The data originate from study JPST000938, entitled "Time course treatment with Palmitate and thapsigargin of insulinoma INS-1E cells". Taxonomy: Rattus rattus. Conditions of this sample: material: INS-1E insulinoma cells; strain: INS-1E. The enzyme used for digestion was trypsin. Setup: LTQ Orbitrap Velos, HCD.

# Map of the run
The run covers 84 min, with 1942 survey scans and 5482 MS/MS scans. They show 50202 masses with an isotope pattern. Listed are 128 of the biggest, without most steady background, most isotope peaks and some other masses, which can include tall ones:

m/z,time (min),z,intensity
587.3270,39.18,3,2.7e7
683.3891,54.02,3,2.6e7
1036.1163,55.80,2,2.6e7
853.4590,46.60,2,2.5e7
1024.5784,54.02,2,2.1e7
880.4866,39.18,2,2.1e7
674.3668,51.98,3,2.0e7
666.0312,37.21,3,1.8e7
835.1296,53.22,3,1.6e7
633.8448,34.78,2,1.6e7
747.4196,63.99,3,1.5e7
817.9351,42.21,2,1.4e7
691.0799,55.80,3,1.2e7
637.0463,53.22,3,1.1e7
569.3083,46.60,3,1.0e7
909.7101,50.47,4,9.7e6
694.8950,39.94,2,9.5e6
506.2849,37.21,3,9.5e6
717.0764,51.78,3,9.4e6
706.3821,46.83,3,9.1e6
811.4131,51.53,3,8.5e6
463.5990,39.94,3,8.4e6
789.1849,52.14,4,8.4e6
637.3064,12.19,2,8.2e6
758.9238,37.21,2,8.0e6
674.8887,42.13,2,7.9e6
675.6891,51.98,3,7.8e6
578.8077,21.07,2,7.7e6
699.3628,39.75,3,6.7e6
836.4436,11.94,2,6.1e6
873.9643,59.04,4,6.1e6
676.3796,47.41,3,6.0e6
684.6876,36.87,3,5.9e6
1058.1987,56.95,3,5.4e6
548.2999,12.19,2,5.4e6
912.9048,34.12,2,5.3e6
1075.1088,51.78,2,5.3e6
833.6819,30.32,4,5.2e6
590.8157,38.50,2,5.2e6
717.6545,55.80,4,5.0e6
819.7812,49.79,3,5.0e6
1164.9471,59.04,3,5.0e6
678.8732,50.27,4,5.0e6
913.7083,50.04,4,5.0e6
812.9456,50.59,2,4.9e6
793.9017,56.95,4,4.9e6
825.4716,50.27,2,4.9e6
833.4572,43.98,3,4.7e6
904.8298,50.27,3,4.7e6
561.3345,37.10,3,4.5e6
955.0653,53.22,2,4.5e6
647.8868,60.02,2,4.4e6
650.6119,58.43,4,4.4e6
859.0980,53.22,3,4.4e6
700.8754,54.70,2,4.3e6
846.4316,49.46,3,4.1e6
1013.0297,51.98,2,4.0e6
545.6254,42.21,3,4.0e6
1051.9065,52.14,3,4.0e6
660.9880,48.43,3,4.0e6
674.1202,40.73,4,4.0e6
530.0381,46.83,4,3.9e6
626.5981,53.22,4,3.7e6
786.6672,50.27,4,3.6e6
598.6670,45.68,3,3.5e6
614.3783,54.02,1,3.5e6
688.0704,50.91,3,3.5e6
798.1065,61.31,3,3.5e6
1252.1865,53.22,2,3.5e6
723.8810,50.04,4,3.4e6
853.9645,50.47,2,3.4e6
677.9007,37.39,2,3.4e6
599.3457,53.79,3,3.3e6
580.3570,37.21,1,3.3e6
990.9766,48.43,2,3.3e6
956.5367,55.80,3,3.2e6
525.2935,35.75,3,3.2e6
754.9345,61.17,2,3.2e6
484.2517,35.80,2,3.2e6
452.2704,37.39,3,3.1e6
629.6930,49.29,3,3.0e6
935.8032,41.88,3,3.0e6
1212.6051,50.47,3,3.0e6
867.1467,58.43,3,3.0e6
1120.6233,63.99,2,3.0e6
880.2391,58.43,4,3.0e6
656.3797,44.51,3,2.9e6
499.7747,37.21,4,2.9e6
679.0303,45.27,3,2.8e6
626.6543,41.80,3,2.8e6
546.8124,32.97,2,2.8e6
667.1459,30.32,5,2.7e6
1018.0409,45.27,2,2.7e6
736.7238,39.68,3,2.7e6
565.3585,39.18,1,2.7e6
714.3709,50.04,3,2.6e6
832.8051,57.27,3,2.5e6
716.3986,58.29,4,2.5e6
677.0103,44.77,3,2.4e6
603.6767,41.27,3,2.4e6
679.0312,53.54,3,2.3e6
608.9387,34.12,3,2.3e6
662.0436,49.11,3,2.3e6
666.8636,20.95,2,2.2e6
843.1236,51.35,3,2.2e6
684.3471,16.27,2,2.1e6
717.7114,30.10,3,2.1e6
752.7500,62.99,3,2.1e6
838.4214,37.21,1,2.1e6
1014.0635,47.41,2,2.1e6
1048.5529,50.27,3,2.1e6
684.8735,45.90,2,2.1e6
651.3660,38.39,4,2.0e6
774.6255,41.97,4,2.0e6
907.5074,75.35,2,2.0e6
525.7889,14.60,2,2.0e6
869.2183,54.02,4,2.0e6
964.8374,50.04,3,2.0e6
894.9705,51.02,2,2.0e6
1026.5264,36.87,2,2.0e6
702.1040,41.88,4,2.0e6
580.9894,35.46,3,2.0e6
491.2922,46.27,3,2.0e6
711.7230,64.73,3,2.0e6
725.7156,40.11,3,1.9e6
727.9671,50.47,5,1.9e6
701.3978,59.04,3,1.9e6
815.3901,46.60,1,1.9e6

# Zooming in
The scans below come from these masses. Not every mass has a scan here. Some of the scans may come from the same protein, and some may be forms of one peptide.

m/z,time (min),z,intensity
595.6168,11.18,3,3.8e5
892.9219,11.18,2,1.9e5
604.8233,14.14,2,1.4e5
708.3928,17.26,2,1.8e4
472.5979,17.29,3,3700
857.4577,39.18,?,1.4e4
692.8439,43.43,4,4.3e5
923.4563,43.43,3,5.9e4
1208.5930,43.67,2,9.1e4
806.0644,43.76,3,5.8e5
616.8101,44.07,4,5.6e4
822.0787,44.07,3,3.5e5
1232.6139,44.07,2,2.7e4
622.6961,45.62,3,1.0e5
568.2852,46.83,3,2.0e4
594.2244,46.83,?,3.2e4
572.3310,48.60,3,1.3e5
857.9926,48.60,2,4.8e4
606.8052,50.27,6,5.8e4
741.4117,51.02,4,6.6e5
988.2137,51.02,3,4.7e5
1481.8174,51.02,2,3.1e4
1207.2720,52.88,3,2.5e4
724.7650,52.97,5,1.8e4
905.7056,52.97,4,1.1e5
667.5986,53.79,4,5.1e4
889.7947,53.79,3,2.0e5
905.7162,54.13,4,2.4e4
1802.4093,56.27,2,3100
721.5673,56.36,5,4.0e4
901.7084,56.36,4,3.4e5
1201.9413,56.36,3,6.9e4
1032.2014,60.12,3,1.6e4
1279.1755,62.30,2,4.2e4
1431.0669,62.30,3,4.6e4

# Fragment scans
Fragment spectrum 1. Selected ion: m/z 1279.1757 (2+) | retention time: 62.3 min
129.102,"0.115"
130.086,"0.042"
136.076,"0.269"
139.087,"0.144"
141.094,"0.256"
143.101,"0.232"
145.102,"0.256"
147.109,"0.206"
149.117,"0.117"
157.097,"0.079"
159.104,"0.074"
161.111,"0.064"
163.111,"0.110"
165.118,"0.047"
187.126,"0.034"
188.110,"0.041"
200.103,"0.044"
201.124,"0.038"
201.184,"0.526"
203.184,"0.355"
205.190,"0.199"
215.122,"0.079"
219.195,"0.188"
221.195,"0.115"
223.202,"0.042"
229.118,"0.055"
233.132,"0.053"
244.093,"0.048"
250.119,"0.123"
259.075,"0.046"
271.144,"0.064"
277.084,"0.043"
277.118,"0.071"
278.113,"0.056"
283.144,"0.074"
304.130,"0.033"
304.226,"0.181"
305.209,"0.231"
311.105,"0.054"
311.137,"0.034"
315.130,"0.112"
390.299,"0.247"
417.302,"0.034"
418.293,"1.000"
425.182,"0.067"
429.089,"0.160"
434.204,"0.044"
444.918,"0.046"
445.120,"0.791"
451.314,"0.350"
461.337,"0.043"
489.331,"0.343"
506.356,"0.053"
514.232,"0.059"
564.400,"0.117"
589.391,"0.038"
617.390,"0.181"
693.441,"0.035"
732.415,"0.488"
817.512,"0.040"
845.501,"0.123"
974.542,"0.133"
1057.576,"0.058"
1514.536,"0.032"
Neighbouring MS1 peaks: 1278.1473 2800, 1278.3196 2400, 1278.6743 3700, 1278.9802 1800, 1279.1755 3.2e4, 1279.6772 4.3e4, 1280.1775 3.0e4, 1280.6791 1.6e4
Best match: [iTRAQ8plex]-IAQDLEM[Oxidation]YGVNYFEIK[iTRAQ8plex]
Chance of being right: 99%
Protein: Radixin (Rdx, Q5PQK5, Rattus norvegicus)
Assigned peaks: 418.293: b1; 732.415: b4; 451.314: y1; 489.331: b2; 136.076: Y immonium; 390.299: a1; 305.209: cleaved tag; 617.390: b3; 974.542: b6; 845.501: b5; 564.400: y2; 315.130: int(AQD); 425.182: int(NYF); 1057.576: b7-CH4SO; 434.204: int(YGVN); 461.337: a2; 817.512: a5; 589.391: a3; 693.441: y3

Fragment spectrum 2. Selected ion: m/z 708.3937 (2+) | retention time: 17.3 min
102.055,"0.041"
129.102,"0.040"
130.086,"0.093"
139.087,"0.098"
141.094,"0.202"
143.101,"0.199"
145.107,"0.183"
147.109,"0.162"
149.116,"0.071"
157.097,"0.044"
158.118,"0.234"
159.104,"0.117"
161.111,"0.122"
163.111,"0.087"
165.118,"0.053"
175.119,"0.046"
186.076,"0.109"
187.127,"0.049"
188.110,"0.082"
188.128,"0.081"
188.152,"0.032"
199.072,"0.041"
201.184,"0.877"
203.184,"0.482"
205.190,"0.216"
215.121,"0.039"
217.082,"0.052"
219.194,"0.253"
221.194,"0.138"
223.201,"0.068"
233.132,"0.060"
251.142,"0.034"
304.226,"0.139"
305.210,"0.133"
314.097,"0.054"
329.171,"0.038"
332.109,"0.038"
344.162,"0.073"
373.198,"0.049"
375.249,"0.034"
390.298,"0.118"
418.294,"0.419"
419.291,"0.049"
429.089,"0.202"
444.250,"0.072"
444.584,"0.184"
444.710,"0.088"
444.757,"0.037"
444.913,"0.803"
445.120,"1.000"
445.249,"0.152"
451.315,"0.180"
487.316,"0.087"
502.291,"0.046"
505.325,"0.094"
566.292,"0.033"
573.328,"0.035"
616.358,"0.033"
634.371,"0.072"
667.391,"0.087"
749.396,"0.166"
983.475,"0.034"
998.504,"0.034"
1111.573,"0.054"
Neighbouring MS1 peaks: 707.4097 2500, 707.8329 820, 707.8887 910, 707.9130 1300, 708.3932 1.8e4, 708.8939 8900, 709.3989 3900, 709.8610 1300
Best match: [iTRAQ8plex]-LSEDSEK[iTRAQ8plex]
Chance of being right: 90%
Protein: Marker of proliferation Ki-67 (Mki67, D4A0Y6, Rattus norvegicus)
Assigned peaks: 418.294: b1; 451.315: y1; 749.396: b4; 305.210: cleaved tag; 390.298: a1; 505.325: b2; 487.316: b2-H2O; 667.391: y3; 634.371: b3; 419.291: b1 isotope; 102.055: E immonium; 998.504: y6; 616.358: b3-H2O

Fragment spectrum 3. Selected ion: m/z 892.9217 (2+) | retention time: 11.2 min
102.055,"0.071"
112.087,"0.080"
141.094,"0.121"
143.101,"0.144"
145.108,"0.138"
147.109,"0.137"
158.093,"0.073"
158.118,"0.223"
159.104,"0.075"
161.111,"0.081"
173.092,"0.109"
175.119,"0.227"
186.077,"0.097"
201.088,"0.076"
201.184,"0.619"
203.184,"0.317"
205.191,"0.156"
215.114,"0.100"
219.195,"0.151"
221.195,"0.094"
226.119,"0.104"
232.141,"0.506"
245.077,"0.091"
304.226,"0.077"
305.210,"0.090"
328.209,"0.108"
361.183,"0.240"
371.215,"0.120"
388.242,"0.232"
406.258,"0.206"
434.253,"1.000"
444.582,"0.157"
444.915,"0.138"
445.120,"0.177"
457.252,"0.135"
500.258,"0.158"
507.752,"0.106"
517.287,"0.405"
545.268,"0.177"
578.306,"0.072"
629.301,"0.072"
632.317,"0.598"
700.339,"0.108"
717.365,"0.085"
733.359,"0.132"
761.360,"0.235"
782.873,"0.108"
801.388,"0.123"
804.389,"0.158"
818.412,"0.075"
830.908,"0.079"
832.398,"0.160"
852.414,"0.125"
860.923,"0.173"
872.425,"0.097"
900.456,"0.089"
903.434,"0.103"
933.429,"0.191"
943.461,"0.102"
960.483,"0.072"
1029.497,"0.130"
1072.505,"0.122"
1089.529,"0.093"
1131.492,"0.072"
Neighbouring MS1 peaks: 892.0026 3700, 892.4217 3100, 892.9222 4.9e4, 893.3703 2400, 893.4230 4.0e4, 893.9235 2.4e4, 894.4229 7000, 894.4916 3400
Best match: [iTRAQ8plex]-EM[Oxidation]DEAATAEERGR
Chance of being right: 99%
Protein: Eukaryotic translation initiation factor 4 gamma 1 (Eif4g1, D3ZU13, Rattus norvegicus)
Assigned peaks: 434.253: b1; 632.317: b3-CH4SO; 232.141: y2; 517.287: y4; 761.360: b4-CH4SO; 388.242: y3; 175.119: y1; 406.258: a1; 545.268: y10²⁺; 860.923: parent-CH4SO²⁺; 832.398: b5-CH4SO; 500.258: y4-NH3; 801.388: y7-NH3; 1072.505: y10-NH3; 371.215: y3-NH3; 700.339: y6-NH3; 903.434: b6-CH4SO; 943.461: y9-NH3; 215.114: y2-NH3; 872.425: y8-NH3; 1089.529: y10; 305.210: cleaved tag; 717.365: y6; 112.087: R-NH3 immonium; 818.412: y7; 158.093: y1-NH3; 629.301: y5-NH3; 960.483: y9; 102.055: E immonium

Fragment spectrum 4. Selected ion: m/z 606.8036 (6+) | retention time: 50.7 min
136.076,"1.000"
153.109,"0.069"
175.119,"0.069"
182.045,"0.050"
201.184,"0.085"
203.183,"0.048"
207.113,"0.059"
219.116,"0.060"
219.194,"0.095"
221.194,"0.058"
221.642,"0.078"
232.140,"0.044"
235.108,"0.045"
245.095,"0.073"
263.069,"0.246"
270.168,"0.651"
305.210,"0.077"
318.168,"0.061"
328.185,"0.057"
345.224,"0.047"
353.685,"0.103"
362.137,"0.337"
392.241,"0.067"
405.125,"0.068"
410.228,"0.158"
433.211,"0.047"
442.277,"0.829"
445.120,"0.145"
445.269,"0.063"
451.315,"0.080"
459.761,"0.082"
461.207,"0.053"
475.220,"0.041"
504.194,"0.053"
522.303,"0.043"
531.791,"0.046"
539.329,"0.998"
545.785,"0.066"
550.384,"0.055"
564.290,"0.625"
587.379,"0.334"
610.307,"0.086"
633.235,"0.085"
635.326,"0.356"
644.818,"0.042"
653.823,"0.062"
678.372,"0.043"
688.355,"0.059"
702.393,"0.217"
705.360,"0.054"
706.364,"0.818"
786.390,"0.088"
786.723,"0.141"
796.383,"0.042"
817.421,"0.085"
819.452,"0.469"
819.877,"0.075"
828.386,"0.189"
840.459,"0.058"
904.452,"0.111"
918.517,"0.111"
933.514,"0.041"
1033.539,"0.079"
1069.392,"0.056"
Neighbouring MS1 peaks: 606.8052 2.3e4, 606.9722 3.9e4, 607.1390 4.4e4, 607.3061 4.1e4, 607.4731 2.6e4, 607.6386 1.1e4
Best match: [iTRAQ8plex]-SGDAAIVDM[Oxidation]VPGK[iTRAQ8plex]PM[Oxidation]C[Carbamidomethyl]VESFSDYPPLGR
Chance of being right: 98%
Protein: Elongation factor 1-alpha 1 (Eef1a1, P62630, Rattus norvegicus)
Assigned peaks: 136.076: Y immonium; 539.329: y5; 442.277: y4; 706.364: b5; 270.168: y5²⁺; 564.290: b3; 819.452: b6; 635.326: b4; 362.137: int(VDM[Oxidation]); 587.379: int(PGK[iTRAQ8plex]); 263.069: int(DM[Oxidation]); 702.393: y6; 786.723: y18³⁺ isotope; 918.517: b7; 904.452: y8; 786.390: y18³⁺; 817.421: y7; 633.235: int(PM[Oxidation]C[Carbamidomethyl]VE); 1033.539: b8; 221.642: y4²⁺; 305.210: cleaved tag; 245.095: int(PM[Oxidation]); 175.119: y1; 405.125: int(PM[Oxidation]C[Carbamidomethyl]); 392.241: b1; 688.355: b5-H2O; 207.113: int(SF-CO); 328.185: int(IVD); 461.207: int(VDM[Oxidation]V); 504.194: int(PM[Oxidation]C[Carbamidomethyl]V); 345.224: y3; 235.108: int(SF); 232.140: y2; 522.303: y5-NH3; 678.372: a5; 933.514: b13²⁺; 475.220: int(IVDM[Oxidation])

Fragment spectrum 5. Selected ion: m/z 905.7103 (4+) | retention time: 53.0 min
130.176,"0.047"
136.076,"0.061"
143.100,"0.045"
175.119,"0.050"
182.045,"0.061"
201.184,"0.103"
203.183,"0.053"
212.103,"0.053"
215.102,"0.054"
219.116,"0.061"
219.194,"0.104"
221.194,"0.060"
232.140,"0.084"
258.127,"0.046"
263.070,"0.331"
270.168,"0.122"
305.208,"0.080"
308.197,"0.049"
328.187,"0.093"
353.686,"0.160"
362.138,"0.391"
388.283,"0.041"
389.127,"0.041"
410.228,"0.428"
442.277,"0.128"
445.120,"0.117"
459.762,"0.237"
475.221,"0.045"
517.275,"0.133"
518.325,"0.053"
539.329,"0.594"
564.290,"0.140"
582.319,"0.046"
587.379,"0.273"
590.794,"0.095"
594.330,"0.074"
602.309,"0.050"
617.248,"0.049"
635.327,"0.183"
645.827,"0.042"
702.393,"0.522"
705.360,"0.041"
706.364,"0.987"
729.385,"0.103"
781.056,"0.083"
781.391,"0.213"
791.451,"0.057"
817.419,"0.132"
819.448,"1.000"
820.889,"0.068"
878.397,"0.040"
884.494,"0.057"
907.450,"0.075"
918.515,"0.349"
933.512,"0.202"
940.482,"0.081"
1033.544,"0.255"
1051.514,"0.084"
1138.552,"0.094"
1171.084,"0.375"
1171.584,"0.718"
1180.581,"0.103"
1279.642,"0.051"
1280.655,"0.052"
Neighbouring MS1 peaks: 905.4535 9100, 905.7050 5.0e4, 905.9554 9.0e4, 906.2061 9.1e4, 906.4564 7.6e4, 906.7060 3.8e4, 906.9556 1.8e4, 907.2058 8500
Relative to scan 4, this peptide measures about 15.97 Da lighter. Shared peaks include that scan's b13²⁺, y1, y2, y4, y5, y5²⁺, y6 and y7. Shifted by that mass, divided by the ion's charge: scan 4's y18³⁺ to 781.056.
Best match: [iTRAQ8plex]-SGDAAIVDM[Oxidation]VPGK[iTRAQ8plex]PMC[Carbamidomethyl]VESFSDYPPLGR
Chance of being right: 99%
Protein: Elongation factor 1-alpha 1 (Eef1a1, P62630, Rattus norvegicus)
Assigned peaks: 819.448: b6; 706.364: b5; 1171.584: y18²⁺ isotope; 539.329: y5; 702.393: y6; 362.138: int(VDM[Oxidation]); 1171.084: y18²⁺; 918.515: b7; 263.070: int(DM[Oxidation]); 587.379: int(PGK[iTRAQ8plex]); 1033.544: b8; 781.391: y18³⁺ isotope; 933.512: b13²⁺; 635.327: b4; 564.290: b3; 817.419: y7; 442.277: y4; 270.168: y5²⁺; 1180.581: b9; 1138.552: y10; 328.187: int(IVD); 232.140: y2; 1051.514: y9; 781.056: y18³⁺; 305.208: cleaved tag; 136.076: Y immonium; 791.451: a6; 215.102: int(VD); 1280.655: b10 isotope; 1279.642: b10; 175.119: y1; 617.248: int(PMC[Carbamidomethyl]VE); 308.197: int(PPL); 475.221: int(IVDM[Oxidation]); 389.127: int(PMC[Carbamidomethyl])

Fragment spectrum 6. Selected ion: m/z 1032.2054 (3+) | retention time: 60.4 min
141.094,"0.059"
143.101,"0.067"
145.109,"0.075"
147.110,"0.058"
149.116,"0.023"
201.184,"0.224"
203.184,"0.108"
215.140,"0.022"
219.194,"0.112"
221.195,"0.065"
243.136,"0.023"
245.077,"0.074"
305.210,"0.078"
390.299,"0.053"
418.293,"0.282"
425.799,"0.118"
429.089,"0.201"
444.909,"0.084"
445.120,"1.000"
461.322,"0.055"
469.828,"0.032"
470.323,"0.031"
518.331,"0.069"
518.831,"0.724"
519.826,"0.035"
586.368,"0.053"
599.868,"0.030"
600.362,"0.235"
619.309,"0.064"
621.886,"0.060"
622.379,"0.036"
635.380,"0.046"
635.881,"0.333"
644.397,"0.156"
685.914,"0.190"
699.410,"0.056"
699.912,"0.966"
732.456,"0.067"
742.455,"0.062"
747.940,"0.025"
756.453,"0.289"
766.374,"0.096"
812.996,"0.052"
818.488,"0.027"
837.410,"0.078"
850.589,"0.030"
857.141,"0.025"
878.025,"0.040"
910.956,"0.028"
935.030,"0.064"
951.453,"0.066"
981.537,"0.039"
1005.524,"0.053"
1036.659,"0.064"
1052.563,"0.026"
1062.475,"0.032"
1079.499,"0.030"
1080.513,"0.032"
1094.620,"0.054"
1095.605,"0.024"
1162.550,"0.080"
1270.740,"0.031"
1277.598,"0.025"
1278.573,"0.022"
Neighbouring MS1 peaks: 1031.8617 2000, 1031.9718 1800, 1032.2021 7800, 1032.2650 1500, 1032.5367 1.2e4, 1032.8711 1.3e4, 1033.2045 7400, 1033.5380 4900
Best match: [iTRAQ8plex]-IK[iTRAQ8plex]ADYAQLLEDM[Oxidation]QNAFRSLED
Chance of being right: 99%
Protein: V-type proton ATPase catalytic subunit A (Atp6v1a, A0A1W2Q641, Rattus norvegicus)
Assigned peaks: 699.912: b7²⁺; 518.831: b4²⁺; 635.881: b6²⁺; 756.453: b8²⁺; 418.293: b1; 600.362: b5²⁺; 425.799: b2²⁺; 766.374: y6; 1162.550: y10-CH4SO; 837.410: y7; 305.210: cleaved tag; 245.077: y2-H2O; 951.453: y8; 935.030: b11²⁺; 619.309: y5; 1036.659: b4; 461.322: b3²⁺; 390.299: a1; 812.996: b9²⁺; 1080.513: y9 isotope; 1062.475: y9-NH3; 1270.740: b6; 850.589: b2; 1079.499: y9; 747.940: b8-NH3²⁺; 243.136: int(LE); 215.140: int(LE-CO)

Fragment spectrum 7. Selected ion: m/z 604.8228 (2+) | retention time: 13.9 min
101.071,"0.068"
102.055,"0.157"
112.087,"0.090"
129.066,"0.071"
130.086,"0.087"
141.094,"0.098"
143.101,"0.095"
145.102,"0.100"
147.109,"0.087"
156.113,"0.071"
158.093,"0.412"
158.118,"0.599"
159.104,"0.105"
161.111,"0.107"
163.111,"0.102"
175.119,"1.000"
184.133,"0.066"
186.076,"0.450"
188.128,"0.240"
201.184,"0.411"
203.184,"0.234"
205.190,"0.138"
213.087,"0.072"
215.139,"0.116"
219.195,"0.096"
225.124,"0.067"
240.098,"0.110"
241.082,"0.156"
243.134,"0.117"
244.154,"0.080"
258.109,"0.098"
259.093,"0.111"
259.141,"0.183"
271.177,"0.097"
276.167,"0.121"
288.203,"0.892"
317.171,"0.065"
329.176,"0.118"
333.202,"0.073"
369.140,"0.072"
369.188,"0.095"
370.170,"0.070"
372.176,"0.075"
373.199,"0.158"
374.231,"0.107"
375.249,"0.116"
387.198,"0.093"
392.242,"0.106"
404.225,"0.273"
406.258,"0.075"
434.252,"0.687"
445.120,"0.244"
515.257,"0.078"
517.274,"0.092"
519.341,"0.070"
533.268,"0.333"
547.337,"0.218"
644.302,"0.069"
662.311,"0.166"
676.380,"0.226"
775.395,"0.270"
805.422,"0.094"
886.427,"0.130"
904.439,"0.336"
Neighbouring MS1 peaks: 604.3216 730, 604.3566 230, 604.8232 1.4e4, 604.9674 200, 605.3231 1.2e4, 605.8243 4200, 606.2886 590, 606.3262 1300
Best match: [iTRAQ8plex]-ELEEQTR
Chance of being right: 99%
Protein: Radixin (Rdx, Q5PQK5, Rattus norvegicus)
Assigned peaks: 175.119: y1; 434.252: b1; 158.093: y1-NH3; 533.268: y4; 404.225: y3; 775.395: y6; 676.380: b3; 547.337: b2; 259.141: y2-NH3; 662.311: y5; 102.055: E immonium; 276.167: y2; 805.422: b4; 387.198: y3-NH3; 112.087: R-NH3 immonium; 515.257: y4-H2O; 406.258: a1; 372.176: int(LEE); 519.341: a2; 644.302: y5-H2O; 101.071: Q immonium

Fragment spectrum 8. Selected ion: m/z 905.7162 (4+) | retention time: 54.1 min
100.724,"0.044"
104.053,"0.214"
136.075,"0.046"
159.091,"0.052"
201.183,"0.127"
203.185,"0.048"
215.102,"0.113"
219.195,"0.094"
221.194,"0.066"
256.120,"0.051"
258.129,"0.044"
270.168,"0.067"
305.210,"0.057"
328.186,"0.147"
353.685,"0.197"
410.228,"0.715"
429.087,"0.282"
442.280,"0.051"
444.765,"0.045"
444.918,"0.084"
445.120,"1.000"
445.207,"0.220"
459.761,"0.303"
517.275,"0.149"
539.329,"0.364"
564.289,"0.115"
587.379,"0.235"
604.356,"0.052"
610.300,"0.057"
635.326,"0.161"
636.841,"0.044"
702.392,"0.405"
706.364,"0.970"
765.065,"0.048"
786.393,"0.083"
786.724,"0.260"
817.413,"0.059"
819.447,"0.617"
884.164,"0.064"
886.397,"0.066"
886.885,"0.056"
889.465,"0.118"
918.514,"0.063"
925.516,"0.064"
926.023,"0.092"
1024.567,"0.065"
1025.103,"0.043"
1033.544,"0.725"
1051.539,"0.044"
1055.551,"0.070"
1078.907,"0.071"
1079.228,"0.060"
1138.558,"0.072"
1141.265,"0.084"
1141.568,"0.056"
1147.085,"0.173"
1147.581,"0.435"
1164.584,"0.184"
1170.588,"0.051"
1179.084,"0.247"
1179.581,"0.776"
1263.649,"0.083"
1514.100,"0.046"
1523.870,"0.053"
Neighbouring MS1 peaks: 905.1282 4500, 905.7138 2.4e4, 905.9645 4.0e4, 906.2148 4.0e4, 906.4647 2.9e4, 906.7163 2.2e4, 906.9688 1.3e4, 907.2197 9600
Same precursor as scan 5. A modification may sit on another residue here, which would move the fragments between the two sites. The peaks in common include scan 5's b7, b8, y4, y5, y5²⁺, y6, y7 and y10.
Best match: [iTRAQ8plex]-SGDAAIVDMVPGK[iTRAQ8plex]PM[Oxidation]C[Carbamidomethyl]VESFSDYPPLGR
Chance of being right: 90%
Protein: Elongation factor 1-alpha 1 (Eef1a1, P62630, Rattus norvegicus)
Assigned peaks: 706.364: b5; 1033.544: b8; 819.447: b6; 1147.581: y18-CH4SO²⁺ isotope; 702.392: y6; 539.329: y5; 1179.084: y18²⁺; 587.379: int(PGK[iTRAQ8plex]); 445.207: int(VDMV); 104.053: M immonium; 1164.584: b9; 1147.085: y18-CH4SO²⁺; 635.326: b4; 328.186: int(IVD); 564.289: b3; 215.102: int(VD); 926.023: b13²⁺ isotope; 786.393: y18³⁺; 1263.649: b10; 1138.558: y10; 270.168: y5²⁺; 925.516: b13²⁺; 918.514: b7; 817.413: y7; 305.210: cleaved tag; 1170.588: y18-NH3²⁺; 442.280: y4; 136.075: Y immonium; 1051.539: y9

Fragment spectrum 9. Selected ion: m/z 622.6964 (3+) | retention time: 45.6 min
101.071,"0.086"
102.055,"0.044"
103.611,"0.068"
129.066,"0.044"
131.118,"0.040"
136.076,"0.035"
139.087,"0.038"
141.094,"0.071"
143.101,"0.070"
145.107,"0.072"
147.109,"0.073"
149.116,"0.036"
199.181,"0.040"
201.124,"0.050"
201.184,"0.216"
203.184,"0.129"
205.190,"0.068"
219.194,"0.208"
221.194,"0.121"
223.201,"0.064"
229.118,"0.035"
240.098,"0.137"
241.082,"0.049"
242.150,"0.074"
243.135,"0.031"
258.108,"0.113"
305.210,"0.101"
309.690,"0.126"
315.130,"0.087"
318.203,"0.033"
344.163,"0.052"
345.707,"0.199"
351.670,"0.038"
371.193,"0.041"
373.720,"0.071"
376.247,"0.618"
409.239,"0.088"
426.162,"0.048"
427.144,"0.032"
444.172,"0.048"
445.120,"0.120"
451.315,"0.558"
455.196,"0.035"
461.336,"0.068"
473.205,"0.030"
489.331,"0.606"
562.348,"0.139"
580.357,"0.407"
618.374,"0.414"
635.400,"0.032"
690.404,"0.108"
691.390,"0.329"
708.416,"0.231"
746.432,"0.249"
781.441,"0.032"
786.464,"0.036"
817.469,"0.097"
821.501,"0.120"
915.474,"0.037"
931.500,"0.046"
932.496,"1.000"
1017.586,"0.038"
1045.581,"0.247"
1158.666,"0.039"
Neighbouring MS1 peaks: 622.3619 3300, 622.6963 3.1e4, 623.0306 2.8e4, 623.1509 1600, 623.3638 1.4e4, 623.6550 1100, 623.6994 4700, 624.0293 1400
Best match: [iTRAQ8plex]-AIEQADLLQEK[iTRAQ8plex]
Chance of being right: 99%
Protein: AP complex subunit sigma (Ap1s2, A6K2M3, Rattus norvegicus)
Assigned peaks: 932.496: b6; 376.247: b1; 489.331: b2; 451.315: y1; 618.374: b3; 580.357: y2; 691.390: y3-NH3; 746.432: b4; 1045.581: b7; 708.416: y3; 345.707: y3-H2O²⁺; 562.348: y2-H2O; 240.098: int(EQ-H2O); 821.501: y4; 258.108: int(EQ); 690.404: y3-H2O; 305.210: cleaved tag; 817.469: b5; 315.130: int(QAD); 101.071: Q immonium; 242.150: int(LQ); 461.336: a2; 201.124: int(DL-CO); 444.172: int(EQAD); 102.055: E immonium; 371.193: int(IEQ); 1158.666: b8; 1017.586: a7; 915.474: b6-NH3; 229.118: int(DL); 243.135: int(IE)

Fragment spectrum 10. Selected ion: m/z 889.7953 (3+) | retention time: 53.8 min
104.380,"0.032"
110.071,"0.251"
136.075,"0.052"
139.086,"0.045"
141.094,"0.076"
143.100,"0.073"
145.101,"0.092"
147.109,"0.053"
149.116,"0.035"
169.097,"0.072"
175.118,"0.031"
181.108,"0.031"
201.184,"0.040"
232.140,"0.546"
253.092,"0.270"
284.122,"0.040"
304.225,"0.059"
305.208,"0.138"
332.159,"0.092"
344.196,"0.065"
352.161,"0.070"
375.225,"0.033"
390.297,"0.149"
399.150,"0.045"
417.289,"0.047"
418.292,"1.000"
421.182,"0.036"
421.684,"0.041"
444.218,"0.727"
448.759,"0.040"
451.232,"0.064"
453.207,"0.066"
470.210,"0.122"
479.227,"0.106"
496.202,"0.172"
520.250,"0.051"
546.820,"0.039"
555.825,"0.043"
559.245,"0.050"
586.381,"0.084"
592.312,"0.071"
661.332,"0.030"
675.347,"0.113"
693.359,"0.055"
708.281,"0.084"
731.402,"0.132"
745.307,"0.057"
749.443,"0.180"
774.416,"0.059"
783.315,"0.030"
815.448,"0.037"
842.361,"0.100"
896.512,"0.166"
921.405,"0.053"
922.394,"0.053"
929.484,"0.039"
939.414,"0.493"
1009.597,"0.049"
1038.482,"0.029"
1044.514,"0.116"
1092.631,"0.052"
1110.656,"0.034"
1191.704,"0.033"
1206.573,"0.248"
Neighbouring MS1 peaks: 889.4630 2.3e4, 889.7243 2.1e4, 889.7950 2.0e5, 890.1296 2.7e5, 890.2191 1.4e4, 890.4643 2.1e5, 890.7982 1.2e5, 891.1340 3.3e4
Best match: [iTRAQ8plex]-IPAYFITVHDPAVPPGEDPDGR
Chance of being right: 99%
Protein: Valine--tRNA ligase (Vars1, Q04462, Rattus norvegicus)
Assigned peaks: 418.292: b1; 444.218: y4; 232.140: y2; 939.414: y9; 253.092: int(HD); 110.071: H immonium; 1206.573: y12; 749.443: b4; 496.202: int(PPGED); 896.512: b5; 390.297: a1; 305.208: cleaved tag; 731.402: b10²⁺; 470.210: y9²⁺; 479.227: int(PAYF); 842.361: y8; 332.159: int(PAY); 586.381: b3; 169.097: int(PA); 592.312: int(PAYFI); 352.161: int(VHD); 453.207: int(TVHD); 745.307: y7; 693.359: int(PAYFIT); 921.405: y9-H2O; 922.394: y9-NH3; 1092.631: b7-H2O; 136.075: Y immonium; 559.245: y5; 1009.597: b6; 399.150: int(PGED); 421.684: y8²⁺; 284.122: int(DPA); 815.448: b12²⁺; 421.182: int(HDPA); 1110.656: b7; 1191.704: b8-H2O; 175.118: y1; 1038.482: y10

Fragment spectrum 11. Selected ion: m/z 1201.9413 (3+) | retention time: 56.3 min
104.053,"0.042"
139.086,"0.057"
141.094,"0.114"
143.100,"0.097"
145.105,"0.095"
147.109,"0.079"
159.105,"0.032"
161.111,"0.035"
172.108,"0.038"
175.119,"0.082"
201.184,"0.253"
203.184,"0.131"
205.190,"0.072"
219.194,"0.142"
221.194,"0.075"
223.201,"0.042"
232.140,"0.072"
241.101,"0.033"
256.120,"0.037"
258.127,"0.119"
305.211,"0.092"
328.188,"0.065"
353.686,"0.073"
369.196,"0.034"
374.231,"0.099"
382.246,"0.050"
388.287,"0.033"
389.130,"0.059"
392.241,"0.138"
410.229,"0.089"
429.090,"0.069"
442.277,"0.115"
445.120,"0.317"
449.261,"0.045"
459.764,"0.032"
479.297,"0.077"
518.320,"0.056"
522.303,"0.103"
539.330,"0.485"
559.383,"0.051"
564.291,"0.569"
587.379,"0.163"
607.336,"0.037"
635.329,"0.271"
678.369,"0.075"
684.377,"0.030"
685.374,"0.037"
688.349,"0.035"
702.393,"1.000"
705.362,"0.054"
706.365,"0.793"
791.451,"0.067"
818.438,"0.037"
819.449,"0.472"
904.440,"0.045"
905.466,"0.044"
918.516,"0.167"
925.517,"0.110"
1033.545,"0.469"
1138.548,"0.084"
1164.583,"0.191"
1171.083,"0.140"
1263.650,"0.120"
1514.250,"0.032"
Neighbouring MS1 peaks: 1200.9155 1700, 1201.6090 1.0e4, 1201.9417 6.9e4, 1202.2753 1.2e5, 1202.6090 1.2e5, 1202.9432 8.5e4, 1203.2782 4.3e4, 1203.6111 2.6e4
Compared with scan 5, this peptide measures about 16.01 Da lighter. Shared peaks include scan 5's b8, y1, y2, y4, y5, y6, y10 and y18²⁺. Moved by the same mass, divided by the ion's charge: scan 5's b9 to 1164.583, b10 to 1263.650, b13²⁺ to 925.517.
Best match: [iTRAQ8plex]-SGDAAIVDMVPGK[iTRAQ8plex]PMC[Carbamidomethyl]VESFSDYPPLGR
Chance of being right: 99%
Protein: Elongation factor 1-alpha 1 (Eef1a1, P62630, Rattus norvegicus)
Assigned peaks: 702.393: y6; 706.365: b5; 564.291: b3; 539.330: y5; 819.449: b6; 1033.545: b8; 635.329: b4; 1164.583: b9; 918.516: b7; 587.379: int(PGK[iTRAQ8plex]); 1171.083: y18²⁺; 392.241: b1; 1263.650: b10; 442.277: y4; 925.517: b13²⁺; 522.303: y5-NH3; 305.211: cleaved tag; 1138.548: y10; 175.119: y1; 678.369: a5; 232.140: y2; 791.451: a6; 328.188: int(IVD); 389.130: int(PMC[Carbamidomethyl]); 449.261: b2; 904.440: y8; 104.053: M immonium; 607.336: a4; 688.349: b5-H2O

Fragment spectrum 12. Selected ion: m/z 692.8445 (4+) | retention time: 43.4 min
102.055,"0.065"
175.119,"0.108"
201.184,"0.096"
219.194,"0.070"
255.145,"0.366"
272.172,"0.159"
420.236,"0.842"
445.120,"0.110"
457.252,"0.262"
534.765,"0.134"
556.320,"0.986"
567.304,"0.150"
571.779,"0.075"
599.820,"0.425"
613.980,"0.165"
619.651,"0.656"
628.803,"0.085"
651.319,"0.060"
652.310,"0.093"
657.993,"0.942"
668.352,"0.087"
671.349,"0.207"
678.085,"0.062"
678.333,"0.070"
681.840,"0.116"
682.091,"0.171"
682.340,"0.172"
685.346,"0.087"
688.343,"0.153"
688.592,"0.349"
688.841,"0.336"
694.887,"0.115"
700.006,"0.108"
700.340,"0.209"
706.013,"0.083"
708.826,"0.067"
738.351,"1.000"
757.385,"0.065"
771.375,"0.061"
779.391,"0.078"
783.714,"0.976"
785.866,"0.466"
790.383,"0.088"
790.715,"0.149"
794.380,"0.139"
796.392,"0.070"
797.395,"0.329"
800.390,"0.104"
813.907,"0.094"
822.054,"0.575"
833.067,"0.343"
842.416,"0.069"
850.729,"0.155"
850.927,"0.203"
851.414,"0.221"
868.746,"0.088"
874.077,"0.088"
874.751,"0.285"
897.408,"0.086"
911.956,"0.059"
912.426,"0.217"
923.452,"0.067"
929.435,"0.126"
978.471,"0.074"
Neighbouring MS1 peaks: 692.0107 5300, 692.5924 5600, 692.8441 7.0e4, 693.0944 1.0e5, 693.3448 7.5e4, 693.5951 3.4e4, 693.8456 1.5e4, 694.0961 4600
Best match: [iTRAQ8plex]-DFTEDRIW[Dioxidation]LNGREEDVGQPR
Chance of being right: 90%
Protein: Diphosphomevalonate decarboxylase (Mvd, Q62967, Rattus norvegicus)
Assigned peaks: 738.351: b15³⁺; 556.320: y5; 783.714: y19³⁺; 657.993: y16³⁺; 420.236: b1; 619.651: y15³⁺; 785.866: y13-NH3²⁺; 255.145: y2-NH3; 688.592: parent-NH3⁴⁺; 833.067: b18³⁺; 688.841: parent-NH3⁴⁺ isotope; 797.395: b4; 457.252: y4; 851.414: y14²⁺ isotope; 912.426: b5; 700.340: b8²⁺; 671.349: y6; 850.927: y14²⁺; 613.980: b12³⁺; 272.172: y2; 688.343: parent-H2O⁴⁺; 567.304: b2; 790.715: b17³⁺ isotope; 794.380: y13²⁺; 534.765: b6²⁺; 929.435: y8; 175.119: y1; 700.006: b14³⁺; 800.390: y7; 813.907: b10²⁺; 790.383: b17³⁺; 685.346: y12²⁺; 668.352: b3; 628.803: y11²⁺; 779.391: b4-H2O; 571.779: y10²⁺; 842.416: b11²⁺; 923.452: parent³⁺; 102.055: E immonium; 771.375: b16³⁺; 911.956: b12-NH3²⁺

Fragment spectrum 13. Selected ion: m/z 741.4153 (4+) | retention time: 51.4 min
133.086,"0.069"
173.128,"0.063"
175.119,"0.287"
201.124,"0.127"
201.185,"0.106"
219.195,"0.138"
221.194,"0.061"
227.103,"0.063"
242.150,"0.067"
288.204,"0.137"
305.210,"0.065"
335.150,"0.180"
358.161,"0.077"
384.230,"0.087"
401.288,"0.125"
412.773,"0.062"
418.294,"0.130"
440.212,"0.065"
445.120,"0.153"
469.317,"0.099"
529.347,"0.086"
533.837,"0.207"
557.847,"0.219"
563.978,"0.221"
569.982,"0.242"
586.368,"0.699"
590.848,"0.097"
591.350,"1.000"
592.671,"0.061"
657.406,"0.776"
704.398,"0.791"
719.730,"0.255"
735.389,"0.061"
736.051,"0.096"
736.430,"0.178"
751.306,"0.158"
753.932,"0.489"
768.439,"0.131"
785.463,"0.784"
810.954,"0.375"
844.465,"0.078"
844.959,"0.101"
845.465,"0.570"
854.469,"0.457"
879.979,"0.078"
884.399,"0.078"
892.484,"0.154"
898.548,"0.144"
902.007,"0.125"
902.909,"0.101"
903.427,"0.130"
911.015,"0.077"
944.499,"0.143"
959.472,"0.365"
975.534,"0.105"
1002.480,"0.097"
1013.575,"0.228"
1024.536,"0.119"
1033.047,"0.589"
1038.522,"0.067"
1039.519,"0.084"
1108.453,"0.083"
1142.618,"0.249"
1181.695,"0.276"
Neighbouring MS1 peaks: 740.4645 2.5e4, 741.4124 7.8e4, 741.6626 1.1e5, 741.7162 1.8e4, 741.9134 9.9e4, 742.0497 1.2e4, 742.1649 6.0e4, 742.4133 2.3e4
Best match: [iTRAQ8plex]-SK[iTRAQ8plex]IEDPEVNSIEDIQAGQLLR
Chance of being right: 99%
Protein: Protein RRP5 homolog (Pdcd11, D3ZNI3, Rattus norvegicus)
Assigned peaks: 591.350: b5²⁺; 704.398: b7²⁺; 785.463: y7; 657.406: y6; 586.368: y5; 1033.047: b13²⁺; 845.465: b10-H2O²⁺; 753.932: b8²⁺; 854.469: b10²⁺; 810.954: b9²⁺; 175.119: y1; 1181.695: b5; 1142.618: y10; 1013.575: y9; 533.837: b4²⁺; 898.548: y8; 288.204: y2; 768.439: y7-NH3; 201.124: int(SI); 401.288: y3; 902.007: b11-H2O²⁺; 1024.536: b13-NH3²⁺; 975.534: b12²⁺; 469.317: b3²⁺; 529.347: y4; 911.015: b11²⁺; 358.161: int(IED); 242.150: int(IQ); 305.210: cleaved tag; 440.212: int(PEVN); 173.128: int(SI-CO); 227.103: int(PE); 412.773: b2²⁺

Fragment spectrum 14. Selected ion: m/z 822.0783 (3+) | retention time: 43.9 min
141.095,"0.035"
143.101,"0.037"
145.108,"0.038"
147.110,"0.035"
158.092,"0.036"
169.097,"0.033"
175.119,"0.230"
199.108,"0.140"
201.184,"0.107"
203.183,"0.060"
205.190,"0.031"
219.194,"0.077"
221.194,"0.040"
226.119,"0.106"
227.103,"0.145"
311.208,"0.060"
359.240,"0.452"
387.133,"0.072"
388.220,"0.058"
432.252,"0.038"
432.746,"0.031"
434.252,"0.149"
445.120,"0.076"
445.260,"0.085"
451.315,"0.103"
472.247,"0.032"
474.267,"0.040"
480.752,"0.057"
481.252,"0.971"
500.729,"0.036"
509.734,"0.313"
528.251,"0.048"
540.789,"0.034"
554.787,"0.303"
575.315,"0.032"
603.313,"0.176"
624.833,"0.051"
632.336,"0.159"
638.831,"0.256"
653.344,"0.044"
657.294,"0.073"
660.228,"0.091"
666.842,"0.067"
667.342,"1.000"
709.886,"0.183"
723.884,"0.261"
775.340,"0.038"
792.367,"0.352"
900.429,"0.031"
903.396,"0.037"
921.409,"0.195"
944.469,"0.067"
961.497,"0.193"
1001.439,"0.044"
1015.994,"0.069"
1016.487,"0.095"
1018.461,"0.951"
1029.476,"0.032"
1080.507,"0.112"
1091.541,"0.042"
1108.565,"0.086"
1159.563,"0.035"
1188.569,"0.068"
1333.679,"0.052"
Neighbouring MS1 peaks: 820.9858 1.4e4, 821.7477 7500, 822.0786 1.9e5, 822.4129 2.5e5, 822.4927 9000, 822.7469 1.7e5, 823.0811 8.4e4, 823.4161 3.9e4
Best match: [iTRAQ8plex]-EGQRADFPAGIPEC[Carbamidomethyl]GTDALR
Chance of being right: 99%
Protein: Valine--tRNA ligase (Vars1, Q04462, Rattus norvegicus)
Assigned peaks: 667.342: b10²⁺; 481.252: b6²⁺; 1018.461: y9; 359.240: y3; 792.367: y7; 509.734: y9²⁺; 554.787: b7²⁺; 723.884: b11²⁺; 638.831: b9²⁺; 175.119: y1; 921.409: y8; 961.497: b6; 603.313: b8²⁺; 632.336: y6; 434.252: b1; 227.103: int(PE); 199.108: int(PE-CO); 1080.507: b18-NH3²⁺; 226.119: int(PAG); 1016.487: y19²⁺ isotope; 660.228: int(PEC[Carbamidomethyl]GTD); 1108.565: b7; 387.133: int(PEC[Carbamidomethyl]); 1015.994: y19²⁺; 1188.569: y11; 944.469: b6-NH3; 388.220: b4²⁺; 1333.679: b10; 1001.439: y9-NH3; 1091.541: b7-NH3; 474.267: y4; 775.340: y7-NH3; 903.396: y8-H2O; 158.092: y1-NH3; 500.729: y9-H2O²⁺; 169.097: int(PA); 575.315: y5; 472.247: b6-H2O²⁺

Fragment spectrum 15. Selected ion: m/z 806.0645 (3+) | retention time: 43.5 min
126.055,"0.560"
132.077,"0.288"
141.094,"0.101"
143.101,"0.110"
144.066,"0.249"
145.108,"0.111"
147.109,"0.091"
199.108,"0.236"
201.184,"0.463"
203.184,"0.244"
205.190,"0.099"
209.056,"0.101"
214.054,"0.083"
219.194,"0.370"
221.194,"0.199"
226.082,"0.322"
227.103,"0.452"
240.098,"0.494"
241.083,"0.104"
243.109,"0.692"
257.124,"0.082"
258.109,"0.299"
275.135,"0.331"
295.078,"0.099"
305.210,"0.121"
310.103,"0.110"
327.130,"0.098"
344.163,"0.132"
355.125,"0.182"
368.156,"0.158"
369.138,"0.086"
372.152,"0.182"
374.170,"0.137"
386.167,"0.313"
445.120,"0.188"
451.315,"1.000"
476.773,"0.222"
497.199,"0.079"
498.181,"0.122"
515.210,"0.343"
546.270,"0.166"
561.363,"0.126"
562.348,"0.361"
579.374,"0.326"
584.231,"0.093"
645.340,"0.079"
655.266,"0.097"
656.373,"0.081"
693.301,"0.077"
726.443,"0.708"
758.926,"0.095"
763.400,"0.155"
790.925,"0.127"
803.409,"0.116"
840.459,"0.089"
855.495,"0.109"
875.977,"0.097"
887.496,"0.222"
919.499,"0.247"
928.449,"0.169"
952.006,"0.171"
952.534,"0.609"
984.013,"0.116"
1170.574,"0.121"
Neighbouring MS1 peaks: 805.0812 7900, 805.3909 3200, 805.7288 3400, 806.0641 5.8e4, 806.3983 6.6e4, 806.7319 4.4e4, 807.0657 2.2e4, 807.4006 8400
Best match: [Acetyl]-TNQESAVRLEM[Oxidation]M[Oxidation]PEFQK[iTRAQ8plex]
Chance of being right: 99%
Protein: 5'-nucleotidase (Nt5c3a, A6K122, Rattus norvegicus)
Assigned peaks: 451.315: y1; 726.443: y3; 243.109: int(NQ); 952.534: y5; 240.098: b2-H2O; 227.103: int(PE); 562.348: y2-NH3; 515.210: b4; 579.374: y2; 386.167: b3; 258.109: b2; 144.066: b1; 199.108: int(PE-CO); 476.773: y5²⁺; 372.152: int(NQE); 928.449: b8; 546.270: int(RLEM[Oxidation]); 368.156: b3-H2O; 374.170: int(PEF); 561.363: y2-H2O; 498.181: b4-NH3; 1170.574: b10; 305.210: cleaved tag; 855.495: y4; 241.083: b2-NH3; 295.078: int(M[Oxidation]M[Oxidation]); 655.266: b6-H2O; 584.231: b5-H2O; 369.138: b3-NH3; 497.199: b4-H2O

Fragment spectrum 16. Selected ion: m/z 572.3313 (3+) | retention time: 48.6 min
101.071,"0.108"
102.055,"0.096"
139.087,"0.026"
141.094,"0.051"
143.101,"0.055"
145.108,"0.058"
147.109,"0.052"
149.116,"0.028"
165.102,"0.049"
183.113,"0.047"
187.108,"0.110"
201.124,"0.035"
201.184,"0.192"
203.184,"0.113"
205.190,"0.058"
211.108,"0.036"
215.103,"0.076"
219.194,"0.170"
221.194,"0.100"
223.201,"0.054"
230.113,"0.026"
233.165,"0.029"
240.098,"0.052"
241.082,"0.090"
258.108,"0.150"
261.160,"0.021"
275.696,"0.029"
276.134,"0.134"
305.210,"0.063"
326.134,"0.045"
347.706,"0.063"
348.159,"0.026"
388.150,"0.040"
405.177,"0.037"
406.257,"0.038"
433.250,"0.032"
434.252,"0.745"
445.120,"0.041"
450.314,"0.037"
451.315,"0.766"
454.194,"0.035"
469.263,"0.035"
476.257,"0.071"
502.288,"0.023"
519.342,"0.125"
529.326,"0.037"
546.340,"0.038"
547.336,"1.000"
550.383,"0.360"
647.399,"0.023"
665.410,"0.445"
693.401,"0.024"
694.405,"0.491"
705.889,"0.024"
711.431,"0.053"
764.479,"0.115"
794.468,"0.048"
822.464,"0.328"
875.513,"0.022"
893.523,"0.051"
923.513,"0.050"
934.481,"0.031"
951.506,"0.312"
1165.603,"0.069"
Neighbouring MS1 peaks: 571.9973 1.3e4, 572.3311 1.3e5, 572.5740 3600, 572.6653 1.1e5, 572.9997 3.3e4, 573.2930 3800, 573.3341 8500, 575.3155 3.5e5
Best match: [iTRAQ8plex]-ELFQEVDVK[iTRAQ8plex]
Chance of being right: 99%
Protein: Ring finger protein 213 (Rnf213, A0A8I6AKP6, Rattus norvegicus)
Assigned peaks: 547.336: b2; 451.315: y1; 434.252: b1; 694.405: b3; 665.410: y3; 550.383: y2; 822.464: b4; 951.506: b5; 258.108: int(QE); 276.134: int(FQ); 519.342: a2; 764.479: y4; 187.108: int(VD-CO); 101.071: Q immonium; 102.055: E immonium; 215.103: int(VD); 1165.603: b7; 305.210: cleaved tag; 240.098: int(QE-H2O); 893.523: y5; 923.513: a5; 794.468: a4; 406.257: a1; 405.177: int(FQE); 529.326: b2-H2O; 934.481: b5-NH3; 233.165: int(LF-CO); 275.696: y2²⁺; 230.113: int(QE-CO); 647.399: y3-H2O; 502.288: y6-H2O²⁺; 875.513: y5-H2O; 261.160: int(LF)

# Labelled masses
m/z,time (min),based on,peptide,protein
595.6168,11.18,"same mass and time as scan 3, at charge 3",[iTRAQ8plex]-EM[Oxidation]DEAATAEERGR,Eif4g1
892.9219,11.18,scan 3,[iTRAQ8plex]-EM[Oxidation]DEAATAEERGR,Eif4g1
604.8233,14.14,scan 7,[iTRAQ8plex]-ELEEQTR,Rdx
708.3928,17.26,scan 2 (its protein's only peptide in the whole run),[iTRAQ8plex]-LSEDSEK[iTRAQ8plex],Mki67 (rests on one peptide)
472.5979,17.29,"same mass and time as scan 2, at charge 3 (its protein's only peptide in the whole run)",[iTRAQ8plex]-LSEDSEK[iTRAQ8plex],Mki67 (rests on one peptide)
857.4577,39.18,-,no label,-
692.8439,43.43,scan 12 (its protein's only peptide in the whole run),[iTRAQ8plex]-DFTEDRIW[Dioxidation]LNGREEDVGQPR,Mvd (rests on one peptide)
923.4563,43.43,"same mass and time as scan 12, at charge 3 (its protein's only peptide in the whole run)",[iTRAQ8plex]-DFTEDRIW[Dioxidation]LNGREEDVGQPR,Mvd (rests on one peptide)
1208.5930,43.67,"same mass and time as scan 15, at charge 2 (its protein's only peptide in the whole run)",[Acetyl]-TNQESAVRLEM[Oxidation]M[Oxidation]PEFQK[iTRAQ8plex],Nt5c3a (rests on one peptide)
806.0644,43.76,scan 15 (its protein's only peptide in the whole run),[Acetyl]-TNQESAVRLEM[Oxidation]M[Oxidation]PEFQK[iTRAQ8plex],Nt5c3a (rests on one peptide)
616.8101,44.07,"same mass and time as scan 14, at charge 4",[iTRAQ8plex]-EGQRADFPAGIPEC[Carbamidomethyl]GTDALR,Vars1
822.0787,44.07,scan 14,[iTRAQ8plex]-EGQRADFPAGIPEC[Carbamidomethyl]GTDALR,Vars1
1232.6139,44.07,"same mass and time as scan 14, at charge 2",[iTRAQ8plex]-EGQRADFPAGIPEC[Carbamidomethyl]GTDALR,Vars1
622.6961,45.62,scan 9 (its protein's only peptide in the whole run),[iTRAQ8plex]-AIEQADLLQEK[iTRAQ8plex],Ap1s2 (rests on one peptide)
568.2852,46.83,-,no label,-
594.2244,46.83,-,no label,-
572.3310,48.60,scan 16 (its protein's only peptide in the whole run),[iTRAQ8plex]-ELFQEVDVK[iTRAQ8plex],Rnf213 (rests on one peptide)
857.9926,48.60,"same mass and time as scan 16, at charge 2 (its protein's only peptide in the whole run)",[iTRAQ8plex]-ELFQEVDVK[iTRAQ8plex],Rnf213 (rests on one peptide)
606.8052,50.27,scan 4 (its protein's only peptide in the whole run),[iTRAQ8plex]-SGDAAIVDM[Oxidation]VPGK[iTRAQ8plex]PM[Oxidation]C[Carbamidomethyl]VESFSDYPPLGR,Eef1a1 (rests on one peptide)
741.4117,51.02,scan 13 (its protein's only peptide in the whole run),[iTRAQ8plex]-SK[iTRAQ8plex]IEDPEVNSIEDIQAGQLLR,Pdcd11 (rests on one peptide)
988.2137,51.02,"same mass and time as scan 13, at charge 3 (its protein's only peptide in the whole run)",[iTRAQ8plex]-SK[iTRAQ8plex]IEDPEVNSIEDIQAGQLLR,Pdcd11 (rests on one peptide)
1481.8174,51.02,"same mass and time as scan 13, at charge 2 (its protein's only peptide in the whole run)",[iTRAQ8plex]-SK[iTRAQ8plex]IEDPEVNSIEDIQAGQLLR,Pdcd11 (rests on one peptide)
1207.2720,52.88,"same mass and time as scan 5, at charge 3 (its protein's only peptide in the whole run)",[iTRAQ8plex]-SGDAAIVDM[Oxidation]VPGK[iTRAQ8plex]PMC[Carbamidomethyl]VESFSDYPPLGR,Eef1a1 (rests on one peptide)
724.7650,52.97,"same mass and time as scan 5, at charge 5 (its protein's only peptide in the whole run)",[iTRAQ8plex]-SGDAAIVDM[Oxidation]VPGK[iTRAQ8plex]PMC[Carbamidomethyl]VESFSDYPPLGR,Eef1a1 (rests on one peptide)
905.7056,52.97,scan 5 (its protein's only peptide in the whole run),[iTRAQ8plex]-SGDAAIVDM[Oxidation]VPGK[iTRAQ8plex]PMC[Carbamidomethyl]VESFSDYPPLGR,Eef1a1 (rests on one peptide)
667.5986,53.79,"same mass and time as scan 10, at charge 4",[iTRAQ8plex]-IPAYFITVHDPAVPPGEDPDGR,Vars1
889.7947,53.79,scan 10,[iTRAQ8plex]-IPAYFITVHDPAVPPGEDPDGR,Vars1
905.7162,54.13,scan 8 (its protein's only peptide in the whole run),[iTRAQ8plex]-SGDAAIVDMVPGK[iTRAQ8plex]PM[Oxidation]C[Carbamidomethyl]VESFSDYPPLGR,Eef1a1 (rests on one peptide)
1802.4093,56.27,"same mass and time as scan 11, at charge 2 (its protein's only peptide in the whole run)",[iTRAQ8plex]-SGDAAIVDMVPGK[iTRAQ8plex]PMC[Carbamidomethyl]VESFSDYPPLGR,Eef1a1 (rests on one peptide)
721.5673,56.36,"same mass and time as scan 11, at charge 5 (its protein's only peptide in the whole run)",[iTRAQ8plex]-SGDAAIVDMVPGK[iTRAQ8plex]PMC[Carbamidomethyl]VESFSDYPPLGR,Eef1a1 (rests on one peptide)
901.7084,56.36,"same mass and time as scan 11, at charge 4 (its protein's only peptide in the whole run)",[iTRAQ8plex]-SGDAAIVDMVPGK[iTRAQ8plex]PMC[Carbamidomethyl]VESFSDYPPLGR,Eef1a1 (rests on one peptide)
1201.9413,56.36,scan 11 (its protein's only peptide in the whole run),[iTRAQ8plex]-SGDAAIVDMVPGK[iTRAQ8plex]PMC[Carbamidomethyl]VESFSDYPPLGR,Eef1a1 (rests on one peptide)
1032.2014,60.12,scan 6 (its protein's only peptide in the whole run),[iTRAQ8plex]-IK[iTRAQ8plex]ADYAQLLEDM[Oxidation]QNAFRSLED,Atp6v1a (rests on one peptide)
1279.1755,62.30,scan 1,[iTRAQ8plex]-IAQDLEM[Oxidation]YGVNYFEIK[iTRAQ8plex],Rdx
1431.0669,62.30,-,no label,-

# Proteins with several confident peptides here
- Scans 1 and 7: 2 peptides of Radixin (Rdx, Q5PQK5, Rattus norvegicus). These scans cover residues 235-250 and 405-411 of its 645 residues.
- Scans 10 and 14: 2 peptides of Valine--tRNA ligase (Vars1, Q04462, Rattus norvegicus). These scans cover residues 731-752 and 904-923 of its 1264 residues.